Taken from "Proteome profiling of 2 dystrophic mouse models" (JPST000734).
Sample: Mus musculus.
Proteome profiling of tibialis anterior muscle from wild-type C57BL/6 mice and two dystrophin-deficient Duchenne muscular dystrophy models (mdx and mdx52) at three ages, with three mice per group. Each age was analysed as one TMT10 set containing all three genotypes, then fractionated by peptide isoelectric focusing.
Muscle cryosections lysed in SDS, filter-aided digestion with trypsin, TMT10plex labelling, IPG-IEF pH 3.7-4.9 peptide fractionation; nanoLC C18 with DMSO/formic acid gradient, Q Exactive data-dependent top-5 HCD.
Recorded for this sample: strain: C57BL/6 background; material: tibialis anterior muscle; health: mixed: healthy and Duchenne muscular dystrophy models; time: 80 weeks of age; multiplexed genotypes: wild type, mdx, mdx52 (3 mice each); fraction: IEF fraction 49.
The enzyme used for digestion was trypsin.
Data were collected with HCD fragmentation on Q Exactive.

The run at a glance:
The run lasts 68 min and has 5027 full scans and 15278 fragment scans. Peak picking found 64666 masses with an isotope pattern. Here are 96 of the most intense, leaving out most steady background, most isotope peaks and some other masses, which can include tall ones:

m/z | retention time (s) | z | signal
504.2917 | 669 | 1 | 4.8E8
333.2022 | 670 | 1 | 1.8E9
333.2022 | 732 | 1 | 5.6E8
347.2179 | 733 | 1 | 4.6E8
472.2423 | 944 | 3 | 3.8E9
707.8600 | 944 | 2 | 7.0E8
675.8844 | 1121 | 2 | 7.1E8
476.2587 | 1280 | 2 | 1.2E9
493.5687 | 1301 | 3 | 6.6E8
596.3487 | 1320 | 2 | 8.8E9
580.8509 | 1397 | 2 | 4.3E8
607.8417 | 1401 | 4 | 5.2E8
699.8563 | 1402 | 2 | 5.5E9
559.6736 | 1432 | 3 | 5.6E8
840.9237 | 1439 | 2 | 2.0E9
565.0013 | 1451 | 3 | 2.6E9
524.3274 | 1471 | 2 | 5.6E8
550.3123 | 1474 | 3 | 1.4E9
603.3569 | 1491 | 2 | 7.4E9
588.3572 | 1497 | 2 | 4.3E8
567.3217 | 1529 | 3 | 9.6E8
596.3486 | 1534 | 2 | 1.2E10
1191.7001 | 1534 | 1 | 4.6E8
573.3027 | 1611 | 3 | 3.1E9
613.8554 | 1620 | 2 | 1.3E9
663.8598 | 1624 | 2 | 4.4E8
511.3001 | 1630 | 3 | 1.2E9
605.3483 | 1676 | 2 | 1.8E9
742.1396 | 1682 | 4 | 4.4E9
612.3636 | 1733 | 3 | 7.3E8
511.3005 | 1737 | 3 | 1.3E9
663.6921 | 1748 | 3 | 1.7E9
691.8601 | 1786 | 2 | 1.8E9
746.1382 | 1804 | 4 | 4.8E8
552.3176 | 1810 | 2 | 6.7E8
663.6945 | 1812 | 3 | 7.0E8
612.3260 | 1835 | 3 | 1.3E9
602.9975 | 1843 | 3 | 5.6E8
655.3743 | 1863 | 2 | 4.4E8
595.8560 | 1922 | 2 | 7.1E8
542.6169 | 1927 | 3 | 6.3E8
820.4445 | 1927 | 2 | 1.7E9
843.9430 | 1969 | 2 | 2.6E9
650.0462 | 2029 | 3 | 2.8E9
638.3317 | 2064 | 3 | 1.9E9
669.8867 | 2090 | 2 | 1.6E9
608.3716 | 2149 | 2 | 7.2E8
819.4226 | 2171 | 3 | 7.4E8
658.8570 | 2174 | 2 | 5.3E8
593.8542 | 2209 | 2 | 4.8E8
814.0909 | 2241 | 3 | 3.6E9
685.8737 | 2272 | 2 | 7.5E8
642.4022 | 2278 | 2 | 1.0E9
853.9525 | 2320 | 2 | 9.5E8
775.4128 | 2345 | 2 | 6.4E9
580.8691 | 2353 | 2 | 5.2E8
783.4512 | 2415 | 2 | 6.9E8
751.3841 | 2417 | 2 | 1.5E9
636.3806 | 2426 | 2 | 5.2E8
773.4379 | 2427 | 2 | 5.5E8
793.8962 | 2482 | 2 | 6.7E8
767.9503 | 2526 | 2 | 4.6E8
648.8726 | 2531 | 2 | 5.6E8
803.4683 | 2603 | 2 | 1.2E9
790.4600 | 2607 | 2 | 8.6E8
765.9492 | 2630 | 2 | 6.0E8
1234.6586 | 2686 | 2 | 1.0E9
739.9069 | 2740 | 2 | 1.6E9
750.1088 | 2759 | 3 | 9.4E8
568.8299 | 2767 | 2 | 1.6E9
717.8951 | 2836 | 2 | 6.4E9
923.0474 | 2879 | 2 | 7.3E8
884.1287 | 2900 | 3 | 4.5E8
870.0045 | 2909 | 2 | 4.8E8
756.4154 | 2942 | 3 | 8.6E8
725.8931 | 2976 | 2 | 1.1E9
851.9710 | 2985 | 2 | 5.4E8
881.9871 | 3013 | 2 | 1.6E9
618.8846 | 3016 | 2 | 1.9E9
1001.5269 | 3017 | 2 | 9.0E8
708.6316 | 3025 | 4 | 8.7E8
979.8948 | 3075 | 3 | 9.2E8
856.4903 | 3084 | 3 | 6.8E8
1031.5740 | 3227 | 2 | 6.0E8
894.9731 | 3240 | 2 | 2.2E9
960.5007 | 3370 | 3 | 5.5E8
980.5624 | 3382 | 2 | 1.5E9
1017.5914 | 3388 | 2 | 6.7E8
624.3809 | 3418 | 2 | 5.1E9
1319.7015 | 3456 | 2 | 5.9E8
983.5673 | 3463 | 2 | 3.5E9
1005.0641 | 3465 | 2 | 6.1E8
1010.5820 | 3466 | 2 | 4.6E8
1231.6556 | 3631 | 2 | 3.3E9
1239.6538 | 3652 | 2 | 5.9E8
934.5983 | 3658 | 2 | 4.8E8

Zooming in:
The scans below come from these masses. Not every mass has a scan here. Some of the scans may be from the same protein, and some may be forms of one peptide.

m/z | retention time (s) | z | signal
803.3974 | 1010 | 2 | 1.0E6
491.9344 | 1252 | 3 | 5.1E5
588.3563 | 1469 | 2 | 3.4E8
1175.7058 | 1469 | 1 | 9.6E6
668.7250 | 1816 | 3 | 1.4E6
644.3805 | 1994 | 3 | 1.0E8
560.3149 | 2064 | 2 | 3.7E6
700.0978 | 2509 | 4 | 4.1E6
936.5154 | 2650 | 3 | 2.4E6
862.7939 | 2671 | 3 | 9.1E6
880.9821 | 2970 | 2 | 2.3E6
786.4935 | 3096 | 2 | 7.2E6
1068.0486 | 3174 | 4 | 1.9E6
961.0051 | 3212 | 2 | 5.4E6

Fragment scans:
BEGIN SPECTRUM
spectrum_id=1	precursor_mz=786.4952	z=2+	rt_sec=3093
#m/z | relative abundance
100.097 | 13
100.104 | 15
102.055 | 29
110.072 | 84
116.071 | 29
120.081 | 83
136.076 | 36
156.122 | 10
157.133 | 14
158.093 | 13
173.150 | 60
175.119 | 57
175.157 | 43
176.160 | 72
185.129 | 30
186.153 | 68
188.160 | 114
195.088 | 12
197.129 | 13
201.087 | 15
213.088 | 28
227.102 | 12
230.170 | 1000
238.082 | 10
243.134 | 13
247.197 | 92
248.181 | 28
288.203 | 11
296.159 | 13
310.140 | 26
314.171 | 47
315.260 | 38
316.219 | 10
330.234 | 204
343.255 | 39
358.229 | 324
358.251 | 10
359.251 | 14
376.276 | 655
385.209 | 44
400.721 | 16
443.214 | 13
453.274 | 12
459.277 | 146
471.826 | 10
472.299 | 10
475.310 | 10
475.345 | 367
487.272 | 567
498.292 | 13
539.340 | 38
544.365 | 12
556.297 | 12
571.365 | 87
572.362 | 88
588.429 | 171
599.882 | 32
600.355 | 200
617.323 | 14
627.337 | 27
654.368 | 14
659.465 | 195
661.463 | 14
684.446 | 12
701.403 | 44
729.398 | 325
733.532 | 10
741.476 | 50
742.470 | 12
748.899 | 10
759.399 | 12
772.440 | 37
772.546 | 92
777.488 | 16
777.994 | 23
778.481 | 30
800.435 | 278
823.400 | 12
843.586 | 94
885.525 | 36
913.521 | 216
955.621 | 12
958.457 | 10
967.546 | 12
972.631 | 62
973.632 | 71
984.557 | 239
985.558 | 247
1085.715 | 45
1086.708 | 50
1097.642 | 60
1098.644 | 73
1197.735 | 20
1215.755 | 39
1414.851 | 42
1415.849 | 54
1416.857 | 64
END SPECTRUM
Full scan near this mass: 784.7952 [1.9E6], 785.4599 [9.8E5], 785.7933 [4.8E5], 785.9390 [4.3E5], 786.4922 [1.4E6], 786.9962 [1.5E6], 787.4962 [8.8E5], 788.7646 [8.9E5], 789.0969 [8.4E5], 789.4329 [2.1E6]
Fragment assignments: immonium E = 102.055; internal AL-CO = 157.133; internal AL = 185.129; internal EA = 201.087; cleaved tag = 230.170; internal EI = 243.134; internal IEA-H2O = 296.159; internal IEA = 314.171; a1+ = 330.234; b1+ = 358.229; y1-NH3+ = 359.251; y1+ = 376.276; internal EALA = 385.209; internal EIEA = 443.214; a2+ = 459.277; y2+ = 475.345; b2+ = 487.272; a3+ = 572.362; y3+ = 588.429; b3+ = 600.355; y4+ = 659.465; a4+ = 701.403; b4+ = 729.398; a5+ = 772.440; y5+ = 772.546; parent-H2O++ = 777.488; parent-H2O++ iso1 = 777.994; b5+ = 800.435; y6+ = 843.586; a6+ = 885.525; b6+ = 913.521; y7+ = 972.631; y7+ iso1 = 973.632; b7+ = 984.557; b7+ iso1 = 985.558; y8+ = 1085.715; b8+ = 1097.642; b8+ iso1 = 1098.644; y9-NH3+ = 1197.735
Ranked matches: {"[TMT6plex]-QEIEALAIVK[TMT6plex]": "very high, 99%"}
Protein: Isoform 3 of Kinesin-like protein KIF1B (Kif1b, Q60575-3)

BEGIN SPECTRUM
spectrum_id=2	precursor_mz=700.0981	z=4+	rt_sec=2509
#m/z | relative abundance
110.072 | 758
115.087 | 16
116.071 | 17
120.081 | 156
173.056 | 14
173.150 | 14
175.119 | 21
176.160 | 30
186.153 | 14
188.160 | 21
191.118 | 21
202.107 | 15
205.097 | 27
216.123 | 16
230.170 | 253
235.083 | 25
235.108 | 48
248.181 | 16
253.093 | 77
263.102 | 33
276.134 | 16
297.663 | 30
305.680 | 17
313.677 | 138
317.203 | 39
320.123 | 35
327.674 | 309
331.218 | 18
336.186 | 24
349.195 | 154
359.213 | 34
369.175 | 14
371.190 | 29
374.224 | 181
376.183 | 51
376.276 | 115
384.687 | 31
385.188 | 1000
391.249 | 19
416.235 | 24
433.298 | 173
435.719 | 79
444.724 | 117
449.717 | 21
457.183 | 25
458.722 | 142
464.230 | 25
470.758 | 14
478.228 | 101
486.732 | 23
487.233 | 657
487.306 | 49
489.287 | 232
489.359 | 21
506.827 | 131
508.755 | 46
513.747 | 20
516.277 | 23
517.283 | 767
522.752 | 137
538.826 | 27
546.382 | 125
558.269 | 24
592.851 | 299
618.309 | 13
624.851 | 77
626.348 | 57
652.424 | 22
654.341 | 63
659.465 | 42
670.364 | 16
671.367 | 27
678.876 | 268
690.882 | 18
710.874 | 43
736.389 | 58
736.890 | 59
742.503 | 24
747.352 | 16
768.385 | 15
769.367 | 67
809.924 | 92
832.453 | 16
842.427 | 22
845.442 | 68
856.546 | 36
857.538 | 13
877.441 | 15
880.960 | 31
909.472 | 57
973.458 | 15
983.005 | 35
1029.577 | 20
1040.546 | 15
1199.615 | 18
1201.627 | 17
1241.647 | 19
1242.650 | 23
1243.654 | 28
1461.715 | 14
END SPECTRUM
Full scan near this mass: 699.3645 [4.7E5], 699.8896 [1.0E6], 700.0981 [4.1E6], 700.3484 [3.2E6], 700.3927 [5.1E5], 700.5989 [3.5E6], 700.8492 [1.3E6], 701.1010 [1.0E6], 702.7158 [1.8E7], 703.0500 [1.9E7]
Fragment assignments: immonium H = 110.072; immonium F = 120.081; internal DG = 173.056; internal FG = 205.097; cleaved tag = 230.170; internal DF-CO = 235.108; internal HD = 253.093; internal DF = 263.102; internal FGA = 276.134; b1+ = 317.203; internal DFG = 320.123; b4++ = 327.674; b2+ = 374.224; b5-H2O++ = 376.183; y1+ = 376.276; b5++ = 385.188; y2+ = 433.298; b6-H2O++ = 449.717; internal HDFG = 457.183; b6++ = 458.722; b7-H2O++ = 478.228; b7++ = 487.233; a3+ = 489.287; y7-CH4SO++ = 506.827; b8-H2O++ = 513.747; b3+ = 517.283; b8++ = 522.752; y7++ = 538.826; y3+ = 546.382; b9++ = 558.269; y9-CH4SO++ = 592.851; y9++ = 624.851; a4+ = 626.348; b4+ = 654.341; y4+ = 659.465; y11-CH4SO++ = 678.876; y11++ = 710.874; y12-CH4SO++ = 736.389; y12-CH4SO++ iso1 = 736.890; y5-CH4SO+ = 742.503; y12++ = 768.385; b5+ = 769.367; y14-CH4SO++ = 845.442; y6-CH4SO+ = 856.546; y14++ = 877.441; b7+ = 973.458
Ranked matches: {"[TMT6plex]-SGE[Methyl]HDFGAAFDGDGDRNM[Oxidation]ILGK[TMT6plex]": "high, 90%"}
Protein: Phosphoglucomutase-1 (Pgm1, Q9D0F9)

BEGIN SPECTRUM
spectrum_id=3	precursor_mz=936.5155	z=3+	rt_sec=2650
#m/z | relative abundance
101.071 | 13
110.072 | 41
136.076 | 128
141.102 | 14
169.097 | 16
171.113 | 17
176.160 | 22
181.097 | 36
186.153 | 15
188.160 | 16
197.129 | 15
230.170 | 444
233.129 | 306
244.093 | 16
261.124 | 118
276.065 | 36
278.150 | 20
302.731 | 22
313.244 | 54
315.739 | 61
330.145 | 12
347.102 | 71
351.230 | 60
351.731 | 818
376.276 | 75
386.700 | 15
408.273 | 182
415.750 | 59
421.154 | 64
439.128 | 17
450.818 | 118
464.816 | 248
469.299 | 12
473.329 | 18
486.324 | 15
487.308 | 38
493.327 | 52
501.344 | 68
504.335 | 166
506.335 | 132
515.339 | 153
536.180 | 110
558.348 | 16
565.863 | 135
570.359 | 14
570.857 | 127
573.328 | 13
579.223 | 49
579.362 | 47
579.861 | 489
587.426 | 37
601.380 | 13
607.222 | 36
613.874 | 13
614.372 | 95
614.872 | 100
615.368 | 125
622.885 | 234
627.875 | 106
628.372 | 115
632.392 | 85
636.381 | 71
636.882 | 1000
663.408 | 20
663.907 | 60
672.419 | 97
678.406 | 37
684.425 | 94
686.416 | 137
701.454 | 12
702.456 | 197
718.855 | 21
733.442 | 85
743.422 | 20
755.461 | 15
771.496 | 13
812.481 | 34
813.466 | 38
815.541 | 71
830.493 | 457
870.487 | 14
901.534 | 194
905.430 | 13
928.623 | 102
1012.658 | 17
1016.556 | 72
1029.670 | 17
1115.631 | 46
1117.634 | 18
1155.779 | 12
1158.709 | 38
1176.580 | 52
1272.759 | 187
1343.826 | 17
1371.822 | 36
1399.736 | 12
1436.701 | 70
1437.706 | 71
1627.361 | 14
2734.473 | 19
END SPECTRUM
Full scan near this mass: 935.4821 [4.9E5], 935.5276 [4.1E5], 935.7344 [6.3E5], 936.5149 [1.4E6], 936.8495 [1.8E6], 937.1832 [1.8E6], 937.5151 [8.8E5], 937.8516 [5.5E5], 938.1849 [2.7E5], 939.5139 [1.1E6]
Fragment assignments: immonium Q = 101.071; immonium Y = 136.076; internal AP-CO = 141.102; internal AP = 169.097; internal VP = 197.129; cleaved tag = 230.170; internal PY-CO = 233.129; internal EN = 244.093; internal PY = 261.124; internal C[Carbamidomethyl]D = 276.065; internal C[Carbamidomethyl]DA = 347.102; b2++ = 351.731; b3++ = 408.273; y5++ = 415.750; internal PYC[Carbamidomethyl] = 421.154; internal YC[Carbamidomethyl]D = 439.128; b4++ = 464.816; y2-H2O+ = 486.324; y2-NH3+ = 487.308; y2+ = 504.335; b5-H2O++ = 506.335; b5++ = 515.339; internal PYC[Carbamidomethyl]D = 536.180; b6-H2O++ = 570.857; b6++ = 579.861; b1+ = 587.426; internal PYC[Carbamidomethyl]DA = 607.222; y3-NH3+ = 615.368; b7-H2O++ = 627.875; b7-NH3++ = 628.372; y3+ = 632.392; b7++ = 636.882; internal PTQK[TMT6plex] = 684.425; b8++ = 686.416; b2+ = 702.456; y10++ = 718.855; y4+ = 733.442; y5-H2O+ = 812.481; y5-NH3+ = 813.466; b3+ = 815.541; y5+ = 830.493; y6+ = 901.534; b4+ = 928.623; y7+ = 1016.556; b5+ = 1029.670; b6+ = 1158.709; y8+ = 1176.580; b7+ = 1272.759; a8+ = 1343.826; b8+ = 1371.822; y10+ = 1436.701; y10+ iso1 = 1437.706
Ranked matches: {"[TMT6plex]-K[TMT6plex]DLLTENVPYC[Carbamidomethyl]DAPTQK[TMT6plex]Q": "very high, 99%"}
Protein: Complex III assembly factor LYRM7 (Lyrm7, Q9DA03)

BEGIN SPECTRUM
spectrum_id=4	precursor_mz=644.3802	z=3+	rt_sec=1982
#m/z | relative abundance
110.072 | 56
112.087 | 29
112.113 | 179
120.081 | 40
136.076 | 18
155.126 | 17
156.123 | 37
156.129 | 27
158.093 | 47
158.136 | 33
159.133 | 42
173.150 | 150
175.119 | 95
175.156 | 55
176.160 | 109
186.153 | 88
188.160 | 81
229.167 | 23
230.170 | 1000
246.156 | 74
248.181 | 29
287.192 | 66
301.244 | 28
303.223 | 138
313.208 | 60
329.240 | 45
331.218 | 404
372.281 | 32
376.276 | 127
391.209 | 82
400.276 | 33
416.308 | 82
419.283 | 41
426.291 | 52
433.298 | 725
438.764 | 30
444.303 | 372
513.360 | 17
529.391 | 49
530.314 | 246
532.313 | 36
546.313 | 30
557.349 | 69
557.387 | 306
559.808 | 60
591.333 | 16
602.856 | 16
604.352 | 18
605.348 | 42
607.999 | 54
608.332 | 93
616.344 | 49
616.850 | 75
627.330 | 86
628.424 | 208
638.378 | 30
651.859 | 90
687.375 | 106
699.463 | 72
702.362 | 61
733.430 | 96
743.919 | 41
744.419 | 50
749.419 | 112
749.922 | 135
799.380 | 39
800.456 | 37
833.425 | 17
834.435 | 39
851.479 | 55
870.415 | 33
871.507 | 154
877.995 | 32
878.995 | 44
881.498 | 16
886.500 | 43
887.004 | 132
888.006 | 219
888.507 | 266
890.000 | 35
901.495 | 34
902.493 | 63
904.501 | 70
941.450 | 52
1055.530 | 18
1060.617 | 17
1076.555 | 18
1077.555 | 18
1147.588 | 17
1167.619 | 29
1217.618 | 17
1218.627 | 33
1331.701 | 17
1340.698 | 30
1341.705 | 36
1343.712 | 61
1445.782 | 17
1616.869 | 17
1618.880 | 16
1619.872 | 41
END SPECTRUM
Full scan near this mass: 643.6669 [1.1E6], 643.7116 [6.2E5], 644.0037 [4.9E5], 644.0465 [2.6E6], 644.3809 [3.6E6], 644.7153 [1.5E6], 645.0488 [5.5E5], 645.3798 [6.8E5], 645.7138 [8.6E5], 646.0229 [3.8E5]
Fragment assignments: immonium R-NH3 = 112.087; y1-NH3+ = 158.093; y1+ = 175.119; cleaved tag = 230.170; y2+ = 246.156; a1+ = 303.223; b1+ = 331.218; a2+ = 416.308; b2-H2O+ = 426.291; b2+ = 444.303; a3+ = 529.391; b3+ = 557.387; b4+ = 628.424; y11++ = 687.375; y12++ = 743.919; y12++ iso1 = 744.419; y13++ = 800.456
Ranked matches: {"[TMT6plex]-TLLARQIGK[Succinyl]M[Oxidation]LNAR picked at isotope +1": "very low, 30%"}
Protein: Vesicle-fusing ATPase (Nsf, P46460), if the peptide is right

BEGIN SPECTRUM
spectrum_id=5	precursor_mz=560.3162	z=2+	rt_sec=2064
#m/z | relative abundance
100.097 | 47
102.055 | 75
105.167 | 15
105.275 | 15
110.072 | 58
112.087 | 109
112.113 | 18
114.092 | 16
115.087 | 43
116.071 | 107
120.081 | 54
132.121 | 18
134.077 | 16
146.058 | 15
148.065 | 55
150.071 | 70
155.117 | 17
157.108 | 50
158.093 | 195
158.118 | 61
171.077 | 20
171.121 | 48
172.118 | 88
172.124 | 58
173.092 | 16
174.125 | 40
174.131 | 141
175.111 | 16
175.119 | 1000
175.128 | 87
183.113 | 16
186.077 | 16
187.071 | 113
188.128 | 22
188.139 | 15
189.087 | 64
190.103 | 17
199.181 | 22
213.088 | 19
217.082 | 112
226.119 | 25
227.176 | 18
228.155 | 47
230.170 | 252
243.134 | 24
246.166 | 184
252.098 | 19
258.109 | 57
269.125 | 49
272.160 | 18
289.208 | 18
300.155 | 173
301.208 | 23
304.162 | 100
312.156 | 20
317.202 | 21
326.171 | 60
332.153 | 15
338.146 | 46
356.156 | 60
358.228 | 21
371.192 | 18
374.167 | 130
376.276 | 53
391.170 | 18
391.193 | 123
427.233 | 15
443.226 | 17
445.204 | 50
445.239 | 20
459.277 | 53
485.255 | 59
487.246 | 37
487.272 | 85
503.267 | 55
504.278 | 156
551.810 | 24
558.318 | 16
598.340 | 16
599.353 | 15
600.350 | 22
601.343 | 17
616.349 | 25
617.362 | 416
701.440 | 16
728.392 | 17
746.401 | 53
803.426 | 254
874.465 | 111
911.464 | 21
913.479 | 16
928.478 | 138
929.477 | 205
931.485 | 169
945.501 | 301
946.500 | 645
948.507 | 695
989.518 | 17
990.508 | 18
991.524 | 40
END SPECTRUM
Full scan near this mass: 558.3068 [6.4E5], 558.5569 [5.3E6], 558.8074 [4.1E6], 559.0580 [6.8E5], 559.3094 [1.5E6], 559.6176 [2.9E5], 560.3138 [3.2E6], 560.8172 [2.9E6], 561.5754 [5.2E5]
Fragment assignments: immonium E = 102.055; immonium R-NH3 = 112.087; y1-H2O+ = 157.108; y1-NH3+ = 158.093; y1+ = 175.119; cleaved tag = 230.170; a1+ = 289.208; internal EGL = 300.155; y2+ = 304.162; b1+ = 317.202; b3-H2O+ = 485.255; y4-NH3+ = 487.246; b3+ = 503.267; y4+ = 504.278; b4-H2O+ = 598.340; y5-H2O+ = 599.353; b4+ = 616.349; y5+ = 617.362; y7+ = 803.426; b7+ = 945.501
Ranked matches: {"[TMT6plex]-SEGLSLER": "low, 60%", "[TMT6plex]-SGELSLER": "very low, 30%"}
These differ by one swap of neighbours.
Protein: Hepatoma-derived growth factor-related protein 2 (Hdgfl2, Q3UMU9), if the peptide is right

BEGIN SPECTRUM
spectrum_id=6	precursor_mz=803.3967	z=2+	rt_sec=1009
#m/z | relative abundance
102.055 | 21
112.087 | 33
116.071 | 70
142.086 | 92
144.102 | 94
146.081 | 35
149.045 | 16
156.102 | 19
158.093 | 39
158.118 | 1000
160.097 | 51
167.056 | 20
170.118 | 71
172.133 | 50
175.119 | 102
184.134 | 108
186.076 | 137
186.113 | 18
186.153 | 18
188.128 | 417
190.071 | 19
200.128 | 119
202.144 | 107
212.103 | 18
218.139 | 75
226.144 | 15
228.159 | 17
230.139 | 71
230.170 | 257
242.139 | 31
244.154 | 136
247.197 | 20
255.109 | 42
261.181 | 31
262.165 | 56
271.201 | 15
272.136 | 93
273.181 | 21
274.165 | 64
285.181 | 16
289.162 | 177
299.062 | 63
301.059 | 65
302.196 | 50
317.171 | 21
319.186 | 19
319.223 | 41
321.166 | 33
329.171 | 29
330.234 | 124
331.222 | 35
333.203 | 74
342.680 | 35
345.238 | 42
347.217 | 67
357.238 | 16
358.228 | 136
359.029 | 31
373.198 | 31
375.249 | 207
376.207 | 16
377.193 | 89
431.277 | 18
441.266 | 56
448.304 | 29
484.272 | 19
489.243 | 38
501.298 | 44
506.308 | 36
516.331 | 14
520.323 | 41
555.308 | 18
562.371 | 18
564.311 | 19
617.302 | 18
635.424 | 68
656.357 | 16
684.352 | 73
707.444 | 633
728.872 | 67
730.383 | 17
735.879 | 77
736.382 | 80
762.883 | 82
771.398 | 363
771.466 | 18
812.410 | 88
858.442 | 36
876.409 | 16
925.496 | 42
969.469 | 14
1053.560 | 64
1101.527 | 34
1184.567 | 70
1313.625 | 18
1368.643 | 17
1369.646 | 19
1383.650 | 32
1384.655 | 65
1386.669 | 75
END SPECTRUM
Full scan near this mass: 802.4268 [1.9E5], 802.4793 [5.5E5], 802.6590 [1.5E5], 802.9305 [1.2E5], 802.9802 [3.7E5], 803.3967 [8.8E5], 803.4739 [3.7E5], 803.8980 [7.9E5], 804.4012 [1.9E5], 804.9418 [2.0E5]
Fragment assignments: immonium E = 102.055; immonium R-NH3 = 112.087; y1-NH3+ = 158.093; y1+ = 175.119; cleaved tag = 230.170; y2-NH3+ = 272.136; y2+ = 289.162; a1+ = 330.234; b1+ = 358.228; b2-CH4SO+ = 441.266; y4+ = 489.243; b3-CH4SO+ = 555.308; y5+ = 617.302; b4-CH4SO+ = 684.352; y6+ = 730.383; parent-CH4SO++ = 771.398; b5-CH4SO+ = 812.410; y7+ = 858.442; b5+ = 876.409; b6-CH4SO+ = 925.496; y8-H2O+ = 969.469; y9+ = 1101.527; y10-CH4SO+ = 1184.567
Ranked matches: {"[TMT6plex]-QM[Oxidation]NEQLQAENR": "high, 90%"}
Protein: Protein phosphatase 1 regulatory subunit (Ppp1r12b, A6H644)

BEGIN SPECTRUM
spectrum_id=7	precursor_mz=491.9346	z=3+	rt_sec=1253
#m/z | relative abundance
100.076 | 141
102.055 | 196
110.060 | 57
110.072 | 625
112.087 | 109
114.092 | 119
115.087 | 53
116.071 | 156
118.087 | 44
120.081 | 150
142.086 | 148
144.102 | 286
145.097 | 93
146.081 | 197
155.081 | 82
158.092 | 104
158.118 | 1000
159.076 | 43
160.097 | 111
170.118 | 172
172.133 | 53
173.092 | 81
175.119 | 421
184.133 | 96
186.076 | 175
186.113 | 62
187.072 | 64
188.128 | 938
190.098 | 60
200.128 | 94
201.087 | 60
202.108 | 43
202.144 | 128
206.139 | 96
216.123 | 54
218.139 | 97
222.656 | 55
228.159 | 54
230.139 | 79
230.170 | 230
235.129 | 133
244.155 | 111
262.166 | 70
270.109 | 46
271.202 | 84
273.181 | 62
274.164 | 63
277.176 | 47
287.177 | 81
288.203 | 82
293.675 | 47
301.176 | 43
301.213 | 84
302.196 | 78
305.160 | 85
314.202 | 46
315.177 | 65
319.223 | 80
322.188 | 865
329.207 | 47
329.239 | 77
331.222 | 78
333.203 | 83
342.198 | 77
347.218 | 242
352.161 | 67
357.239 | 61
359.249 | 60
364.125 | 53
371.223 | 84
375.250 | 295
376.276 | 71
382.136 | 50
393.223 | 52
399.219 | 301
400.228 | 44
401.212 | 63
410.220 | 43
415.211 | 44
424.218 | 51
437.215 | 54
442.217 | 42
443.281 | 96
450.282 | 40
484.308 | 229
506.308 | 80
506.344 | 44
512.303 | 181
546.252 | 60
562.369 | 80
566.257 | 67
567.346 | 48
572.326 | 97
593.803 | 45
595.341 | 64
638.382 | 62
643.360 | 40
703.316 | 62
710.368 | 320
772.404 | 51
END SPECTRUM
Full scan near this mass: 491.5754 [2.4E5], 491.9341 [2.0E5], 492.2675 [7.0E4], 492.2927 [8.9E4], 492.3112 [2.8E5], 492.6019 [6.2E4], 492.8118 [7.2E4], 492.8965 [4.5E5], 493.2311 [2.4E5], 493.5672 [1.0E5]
Fragment assignments: immonium E = 102.055; immonium R-NH3 = 112.087; y1-NH3+ = 158.092; y1+ = 175.119; y3++ = 222.656; cleaved tag = 230.170; y4++ = 287.177; y2+ = 288.203; b1+ = 329.239; b2+ = 443.281; b3+ = 572.326; b8++ = 593.803; b4+ = 643.360; b5+ = 772.404
Ranked matches: {"[TMT6plex]-VNEAEEERLR": "high, 90%"}
Protein: SH3 domain-binding protein 5-like (Sh3bp5l, Q99LH9)

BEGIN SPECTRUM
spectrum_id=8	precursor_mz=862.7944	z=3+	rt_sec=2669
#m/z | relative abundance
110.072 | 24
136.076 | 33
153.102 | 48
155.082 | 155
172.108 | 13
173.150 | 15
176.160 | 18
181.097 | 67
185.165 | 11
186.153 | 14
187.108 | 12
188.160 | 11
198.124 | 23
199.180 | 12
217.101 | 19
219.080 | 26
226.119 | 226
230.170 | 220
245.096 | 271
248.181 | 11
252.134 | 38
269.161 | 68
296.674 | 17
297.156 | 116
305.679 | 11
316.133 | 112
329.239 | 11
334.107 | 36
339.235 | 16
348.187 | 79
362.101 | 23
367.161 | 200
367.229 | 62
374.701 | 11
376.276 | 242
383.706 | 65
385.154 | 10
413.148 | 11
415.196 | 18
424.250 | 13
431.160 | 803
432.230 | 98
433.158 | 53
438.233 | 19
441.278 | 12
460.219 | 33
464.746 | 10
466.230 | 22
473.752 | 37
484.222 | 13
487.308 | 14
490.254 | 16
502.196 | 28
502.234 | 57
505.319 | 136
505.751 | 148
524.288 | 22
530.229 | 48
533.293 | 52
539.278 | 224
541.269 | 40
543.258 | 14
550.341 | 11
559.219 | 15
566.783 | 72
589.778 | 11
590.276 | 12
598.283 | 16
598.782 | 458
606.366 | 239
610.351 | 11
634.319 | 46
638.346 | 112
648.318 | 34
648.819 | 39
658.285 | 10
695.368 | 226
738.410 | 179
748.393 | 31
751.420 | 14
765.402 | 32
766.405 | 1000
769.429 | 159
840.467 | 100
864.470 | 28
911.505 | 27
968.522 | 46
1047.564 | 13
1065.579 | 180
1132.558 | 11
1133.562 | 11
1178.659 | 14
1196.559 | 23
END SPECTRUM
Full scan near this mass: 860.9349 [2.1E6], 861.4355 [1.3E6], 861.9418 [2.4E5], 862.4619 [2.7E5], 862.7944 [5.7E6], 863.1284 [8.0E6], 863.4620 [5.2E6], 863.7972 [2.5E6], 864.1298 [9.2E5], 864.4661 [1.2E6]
Fragment assignments: immonium H = 110.072; immonium Y = 136.076; internal PG = 155.082; internal PM[Oxidation]-CO = 217.101; internal M[Oxidation]A = 219.080; internal GAP = 226.119; cleaved tag = 230.170; internal PM[Oxidation] = 245.096; internal PGAA = 297.156; internal APM[Oxidation] = 316.133; internal M[Oxidation]AD = 334.107; a1+ = 339.235; b5++ = 348.187; b1+ = 367.229; b6-H2O++ = 374.701; y1+ = 376.276; b6++ = 383.706; b2+ = 424.250; internal PM[Oxidation]AD = 431.160; b7++ = 432.230; internal PGAAY = 460.219; y2-H2O+ = 487.308; y2+ = 505.319; b8++ = 505.751; y8-H2O++ = 524.288; internal PM[Oxidation]ADV = 530.229; y8++ = 533.293; b3+ = 539.278; b9++ = 541.269; b10-H2O++ = 589.778; b10-H2O++ iso1 = 590.276; b10++ = 598.782; y3+ = 606.366; a4+ = 610.351; b4+ = 638.346; b11++ = 648.318; b11++ iso1 = 648.819; b5+ = 695.368; a6+ = 738.410; b6-H2O+ = 748.393; y4-H2O+ = 751.420; b6+ = 766.405; y4+ = 769.429; y5+ = 840.467; y6+ = 911.505; y7+ = 968.522; y8-H2O+ = 1047.564; y8+ = 1065.579; b10-CH4SO+ = 1132.558; b10-CH4SO+ iso1 = 1133.562; y9+ = 1178.659; b10+ = 1196.559
Ranked matches: {"[TMT6plex]-HGDVGAPM[Oxidation]ADVILPGAAYTEK[TMT6plex]": "very high, 98%"}
Protein: NADH-ubiquinone oxidoreductase 75 kDa subunit, mitochondrial (Ndufs1, Q91VD9)

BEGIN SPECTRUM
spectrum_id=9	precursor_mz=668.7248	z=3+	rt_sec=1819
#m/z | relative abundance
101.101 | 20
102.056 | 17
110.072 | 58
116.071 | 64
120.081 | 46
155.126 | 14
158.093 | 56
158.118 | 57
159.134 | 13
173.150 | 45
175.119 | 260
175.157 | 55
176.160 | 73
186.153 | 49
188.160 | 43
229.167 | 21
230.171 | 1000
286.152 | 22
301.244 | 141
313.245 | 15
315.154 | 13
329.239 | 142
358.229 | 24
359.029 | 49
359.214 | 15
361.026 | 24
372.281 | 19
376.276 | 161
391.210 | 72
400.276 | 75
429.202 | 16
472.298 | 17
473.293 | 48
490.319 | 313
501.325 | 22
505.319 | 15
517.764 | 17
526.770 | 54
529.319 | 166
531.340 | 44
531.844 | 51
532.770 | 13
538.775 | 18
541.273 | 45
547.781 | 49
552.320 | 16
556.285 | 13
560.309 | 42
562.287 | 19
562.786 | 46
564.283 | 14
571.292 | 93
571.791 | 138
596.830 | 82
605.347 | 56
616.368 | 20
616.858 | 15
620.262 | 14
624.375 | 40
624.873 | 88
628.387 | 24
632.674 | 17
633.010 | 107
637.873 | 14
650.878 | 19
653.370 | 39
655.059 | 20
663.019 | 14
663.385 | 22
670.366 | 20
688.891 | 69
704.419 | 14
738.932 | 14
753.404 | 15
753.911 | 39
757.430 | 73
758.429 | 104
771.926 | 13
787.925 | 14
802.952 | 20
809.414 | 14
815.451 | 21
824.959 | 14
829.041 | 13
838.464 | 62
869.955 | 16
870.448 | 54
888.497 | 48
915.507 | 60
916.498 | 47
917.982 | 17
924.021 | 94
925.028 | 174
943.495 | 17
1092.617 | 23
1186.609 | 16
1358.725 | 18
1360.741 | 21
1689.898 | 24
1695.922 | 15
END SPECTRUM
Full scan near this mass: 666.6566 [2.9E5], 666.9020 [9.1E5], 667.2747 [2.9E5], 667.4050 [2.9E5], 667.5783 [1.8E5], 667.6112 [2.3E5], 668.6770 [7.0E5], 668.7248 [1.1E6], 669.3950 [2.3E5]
Fragment assignments: immonium E = 102.056; cleaved tag = 230.171; a1+ = 301.244; b1+ = 329.239; a2+ = 372.281; y1+ = 376.276; b2+ = 400.276; y2-NH3+ = 473.293; y2+ = 490.319; a3+ = 501.325; b3+ = 529.319; y5++ = 531.340; y5++ iso1 = 531.844; y3+ = 605.347; y7++ = 624.375; b4+ = 628.387; b8++ = 650.878; y8++ = 688.891; y4+ = 704.419; b5+ = 757.430; y10++ = 802.952; y11++ = 838.464; b7+ = 943.495
Ranked matches: {"[TMT6plex]-VAEVEGEK[TMT6plex]VDNK[TMT6plex]": "very high, 99%"}
Protein: Mitochondrial proton/calcium exchanger protein (Letm1, Q9Z2I0)

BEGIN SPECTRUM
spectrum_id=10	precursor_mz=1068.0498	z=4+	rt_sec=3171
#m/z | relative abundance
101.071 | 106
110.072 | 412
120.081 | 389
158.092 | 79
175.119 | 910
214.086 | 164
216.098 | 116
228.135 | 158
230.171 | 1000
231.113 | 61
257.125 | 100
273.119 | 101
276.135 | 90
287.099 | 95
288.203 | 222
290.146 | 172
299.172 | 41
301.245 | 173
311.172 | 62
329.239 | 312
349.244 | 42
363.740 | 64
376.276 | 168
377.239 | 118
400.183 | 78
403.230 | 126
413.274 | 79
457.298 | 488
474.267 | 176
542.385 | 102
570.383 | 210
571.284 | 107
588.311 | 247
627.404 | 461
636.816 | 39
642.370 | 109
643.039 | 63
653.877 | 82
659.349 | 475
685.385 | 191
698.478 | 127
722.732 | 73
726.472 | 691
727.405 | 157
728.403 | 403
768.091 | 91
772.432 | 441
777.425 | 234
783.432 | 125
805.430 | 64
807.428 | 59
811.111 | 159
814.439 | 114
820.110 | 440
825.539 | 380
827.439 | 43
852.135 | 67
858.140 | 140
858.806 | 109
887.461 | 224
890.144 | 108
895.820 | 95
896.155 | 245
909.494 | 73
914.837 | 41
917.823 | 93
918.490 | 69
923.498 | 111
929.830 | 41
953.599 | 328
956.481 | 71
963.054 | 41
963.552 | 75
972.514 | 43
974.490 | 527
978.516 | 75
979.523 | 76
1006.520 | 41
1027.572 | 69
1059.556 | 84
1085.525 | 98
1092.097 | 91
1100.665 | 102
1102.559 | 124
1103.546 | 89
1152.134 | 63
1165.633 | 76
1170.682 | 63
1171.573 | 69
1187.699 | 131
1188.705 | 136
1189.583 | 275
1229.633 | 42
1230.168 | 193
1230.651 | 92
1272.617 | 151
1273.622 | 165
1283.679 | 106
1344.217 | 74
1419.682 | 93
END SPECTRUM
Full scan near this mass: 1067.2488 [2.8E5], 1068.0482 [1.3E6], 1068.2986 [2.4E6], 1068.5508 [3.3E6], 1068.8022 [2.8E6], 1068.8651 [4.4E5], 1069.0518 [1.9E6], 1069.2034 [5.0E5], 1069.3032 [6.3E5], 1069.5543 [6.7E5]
Fragment assignments: immonium Q = 101.071; immonium H = 110.072; immonium F = 120.081; y1-NH3+ = 158.092; y1+ = 175.119; internal NT = 216.098; internal VQ = 228.135; cleaved tag = 230.171; internal ANA = 257.125; y2-NH3+ = 273.119; internal QF = 276.135; y2+ = 290.146; internal QIG = 299.172; a1+ = 301.245; b1+ = 329.239; y3+ = 403.230; b2+ = 457.298; y4+ = 474.267; a3+ = 542.385; b3+ = 570.383; y5-NH3+ = 571.284; y5+ = 588.311; b4+ = 627.404; b13+++ = 642.370; b10-H2O++ = 653.877; y6+ = 659.349; b14+++ = 685.385; a5+ = 698.478; b5+ = 726.472; b11++ = 727.405; b15+++ = 728.403; y7+ = 772.432; b16+++ = 777.425; b17+++ = 820.110; b6+ = 825.539; y8+ = 887.461; b19+++ = 895.820; b19+++ iso1 = 896.155; b7+ = 953.599; y9-H2O+ = 956.481; b13++ = 963.054; b13++ iso1 = 963.552; y9+ = 974.490; b21+++ = 978.516; b14++ = 1027.572; y10-NH3+ = 1085.525; b15++ = 1092.097; b8+ = 1100.665; y10+ = 1102.559; b16++ = 1165.633; b9-NH3+ = 1170.682; y11-H2O+ = 1171.573; b9+ = 1187.699; b9+ iso1 = 1188.705; y11+ = 1189.583; y12-CH4SO+ = 1272.617; y12-CH4SO+ iso1 = 1273.622; y13-CH4SO+ = 1419.682
Ranked matches: {"[TMT6plex]-VQIGVVQFSHENK[TMT6plex]EEFQLNTFM[Oxidation]SQSDIANAIDR": "very high, 99%"}
Protein: Collagen alpha-6(VI) chain (Col6a6, Q8C6K9)

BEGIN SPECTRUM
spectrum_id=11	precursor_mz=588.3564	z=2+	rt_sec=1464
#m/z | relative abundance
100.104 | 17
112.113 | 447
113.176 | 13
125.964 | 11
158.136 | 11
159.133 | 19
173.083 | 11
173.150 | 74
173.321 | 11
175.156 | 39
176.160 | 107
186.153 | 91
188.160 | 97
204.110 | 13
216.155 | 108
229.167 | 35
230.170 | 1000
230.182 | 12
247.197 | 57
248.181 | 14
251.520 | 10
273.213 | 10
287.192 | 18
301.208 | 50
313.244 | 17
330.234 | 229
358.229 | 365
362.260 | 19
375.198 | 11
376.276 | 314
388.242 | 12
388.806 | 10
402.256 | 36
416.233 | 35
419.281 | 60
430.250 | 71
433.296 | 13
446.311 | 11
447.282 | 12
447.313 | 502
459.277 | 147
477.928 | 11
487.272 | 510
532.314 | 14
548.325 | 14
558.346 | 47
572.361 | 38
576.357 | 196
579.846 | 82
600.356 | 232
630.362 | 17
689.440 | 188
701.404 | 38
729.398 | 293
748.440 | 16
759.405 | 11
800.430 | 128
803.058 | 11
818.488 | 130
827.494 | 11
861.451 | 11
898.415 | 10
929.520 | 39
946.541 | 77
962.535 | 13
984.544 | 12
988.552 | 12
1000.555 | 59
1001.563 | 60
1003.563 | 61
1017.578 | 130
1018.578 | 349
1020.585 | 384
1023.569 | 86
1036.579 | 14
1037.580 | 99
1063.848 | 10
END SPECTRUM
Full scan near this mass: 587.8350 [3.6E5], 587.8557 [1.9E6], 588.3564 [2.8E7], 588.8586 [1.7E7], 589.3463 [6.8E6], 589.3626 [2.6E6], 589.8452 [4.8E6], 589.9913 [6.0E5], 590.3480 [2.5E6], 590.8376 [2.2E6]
Fragment assignments: cleaved tag = 230.170; y1+ = 376.276; a2+ = 388.242; b2+ = 416.233; y2+ = 447.313; a3+ = 459.277; b3+ = 487.272; y3-H2O+ = 558.346; a4+ = 572.361; y3+ = 576.357; parent-NH3++ = 579.846; b4+ = 600.356; y4+ = 689.440; a5+ = 701.404; b5+ = 729.398; b6+ = 800.430
Ranked matches: {"[TMT6plex]-EGALEAK[TMT6plex]": "high, 95%"}
Protein: Nephrocystin-3 (Nphp3, Q7TNH6)

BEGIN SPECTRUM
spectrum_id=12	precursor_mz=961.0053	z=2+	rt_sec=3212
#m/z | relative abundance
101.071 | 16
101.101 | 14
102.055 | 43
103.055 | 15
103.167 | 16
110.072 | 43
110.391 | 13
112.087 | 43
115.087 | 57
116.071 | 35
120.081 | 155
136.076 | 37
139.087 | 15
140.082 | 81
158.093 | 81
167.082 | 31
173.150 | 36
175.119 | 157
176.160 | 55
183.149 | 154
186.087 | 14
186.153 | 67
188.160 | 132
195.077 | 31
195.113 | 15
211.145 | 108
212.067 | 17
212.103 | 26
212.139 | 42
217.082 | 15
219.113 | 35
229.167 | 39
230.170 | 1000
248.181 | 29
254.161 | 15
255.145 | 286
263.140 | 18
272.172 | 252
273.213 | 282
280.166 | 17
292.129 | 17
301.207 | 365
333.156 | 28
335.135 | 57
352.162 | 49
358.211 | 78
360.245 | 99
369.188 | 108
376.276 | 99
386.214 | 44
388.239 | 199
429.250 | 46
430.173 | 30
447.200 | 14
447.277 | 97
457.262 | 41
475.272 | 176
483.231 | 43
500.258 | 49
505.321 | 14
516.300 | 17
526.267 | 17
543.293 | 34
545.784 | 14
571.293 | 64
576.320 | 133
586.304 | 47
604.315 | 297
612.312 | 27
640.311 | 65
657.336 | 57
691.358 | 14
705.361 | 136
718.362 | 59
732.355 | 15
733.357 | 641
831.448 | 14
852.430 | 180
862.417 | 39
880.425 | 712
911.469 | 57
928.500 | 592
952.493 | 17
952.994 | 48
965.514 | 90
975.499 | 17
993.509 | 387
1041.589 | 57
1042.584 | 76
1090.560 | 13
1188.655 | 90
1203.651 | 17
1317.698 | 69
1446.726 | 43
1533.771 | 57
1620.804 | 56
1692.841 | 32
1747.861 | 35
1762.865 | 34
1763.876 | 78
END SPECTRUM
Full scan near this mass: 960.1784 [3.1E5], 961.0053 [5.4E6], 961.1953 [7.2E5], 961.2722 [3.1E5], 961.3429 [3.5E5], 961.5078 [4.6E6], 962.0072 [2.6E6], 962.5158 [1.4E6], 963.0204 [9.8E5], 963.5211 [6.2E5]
Fragment assignments: immonium E = 102.055; immonium R-NH3 = 112.087; immonium F = 120.081; y1-NH3+ = 158.093; y1+ = 175.119; internal IP-CO = 183.149; internal AN = 186.087; internal IP = 211.145; internal NP = 212.103; internal SE = 217.082; internal FA = 219.113; cleaved tag = 230.170; y2-H2O+ = 254.161; y2-NH3+ = 255.145; y2+ = 272.172; a1+ = 273.213; b1+ = 301.207; internal FAN = 333.156; internal FIP = 358.211; a2+ = 360.245; y3-NH3+ = 369.188; y3+ = 386.214; b2+ = 388.239; internal PIFA = 429.250; internal FANN = 447.200; a3+ = 447.277; b3-H2O+ = 457.262; b3+ = 475.272; y4-NH3+ = 483.231; y4+ = 500.258; internal PIFAN = 543.293; y5+ = 571.293; a4+ = 576.320; b4-H2O+ = 586.304; b4+ = 604.315; internal PIFANN = 657.336; a5+ = 705.361; y6+ = 718.362; b5+ = 733.357; y7+ = 831.448; a6+ = 852.430; b6-H2O+ = 862.417; b6+ = 880.425; y8-NH3+ = 911.469; y8+ = 928.500; parent-NH3++ = 952.493; a7+ = 965.514; b7-H2O+ = 975.499; b7+ = 993.509; y9+ = 1041.589; b8+ = 1090.560; y10+ = 1188.655; b9+ = 1203.651; y11+ = 1317.698; y12+ = 1446.726; y13+ = 1533.771; y14+ = 1620.804
Ranked matches: {"[TMT6plex]-ASSEEFIPIFANNPR": "very high, 99%"}
Protein: Vacuolar protein sorting-associated protein 11 homolog (Vps11, Q91W86)

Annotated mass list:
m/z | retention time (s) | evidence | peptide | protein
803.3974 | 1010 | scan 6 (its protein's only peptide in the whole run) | [TMT6plex]-QM[Oxidation]NEQLQAENR | Ppp1r12b (rests on one peptide)
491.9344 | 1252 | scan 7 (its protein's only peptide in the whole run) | [TMT6plex]-VNEAEEERLR | Sh3bp5l (rests on one peptide)
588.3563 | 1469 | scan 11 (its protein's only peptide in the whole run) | [TMT6plex]-EGALEAK[TMT6plex] | Nphp3 (rests on one peptide)
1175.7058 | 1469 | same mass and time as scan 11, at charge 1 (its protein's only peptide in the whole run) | [TMT6plex]-EGALEAK[TMT6plex] | Nphp3 (rests on one peptide)
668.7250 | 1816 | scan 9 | [TMT6plex]-VAEVEGEK[TMT6plex]VDNK[TMT6plex] | Letm1
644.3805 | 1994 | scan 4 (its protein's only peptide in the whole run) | [TMT6plex]-TLLARQIGK[Succinyl]M[Oxidation]LNAR picked at isotope +1 (only a guess) | Nsf, if the peptide is right (rests on one peptide)
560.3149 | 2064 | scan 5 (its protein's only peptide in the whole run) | [TMT6plex]-SEGLSLER (uncertain) | Hdgfl2, if the peptide is right (rests on one peptide)
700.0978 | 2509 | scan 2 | [TMT6plex]-SGE[Methyl]HDFGAAFDGDGDRNM[Oxidation]ILGK[TMT6plex] | Pgm1
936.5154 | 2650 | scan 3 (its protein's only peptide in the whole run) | [TMT6plex]-K[TMT6plex]DLLTENVPYC[Carbamidomethyl]DAPTQK[TMT6plex]Q | Lyrm7 (rests on one peptide)
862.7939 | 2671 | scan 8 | [TMT6plex]-HGDVGAPM[Oxidation]ADVILPGAAYTEK[TMT6plex] | Ndufs1
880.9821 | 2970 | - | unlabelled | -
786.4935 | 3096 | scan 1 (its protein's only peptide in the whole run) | [TMT6plex]-QEIEALAIVK[TMT6plex] | Kif1b (rests on one peptide)
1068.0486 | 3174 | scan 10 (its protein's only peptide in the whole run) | [TMT6plex]-VQIGVVQFSHENK[TMT6plex]EEFQLNTFM[Oxidation]SQSDIANAIDR | Col6a6 (rests on one peptide)
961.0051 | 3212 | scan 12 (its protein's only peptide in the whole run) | [TMT6plex]-ASSEEFIPIFANNPR | Vps11 (rests on one peptide)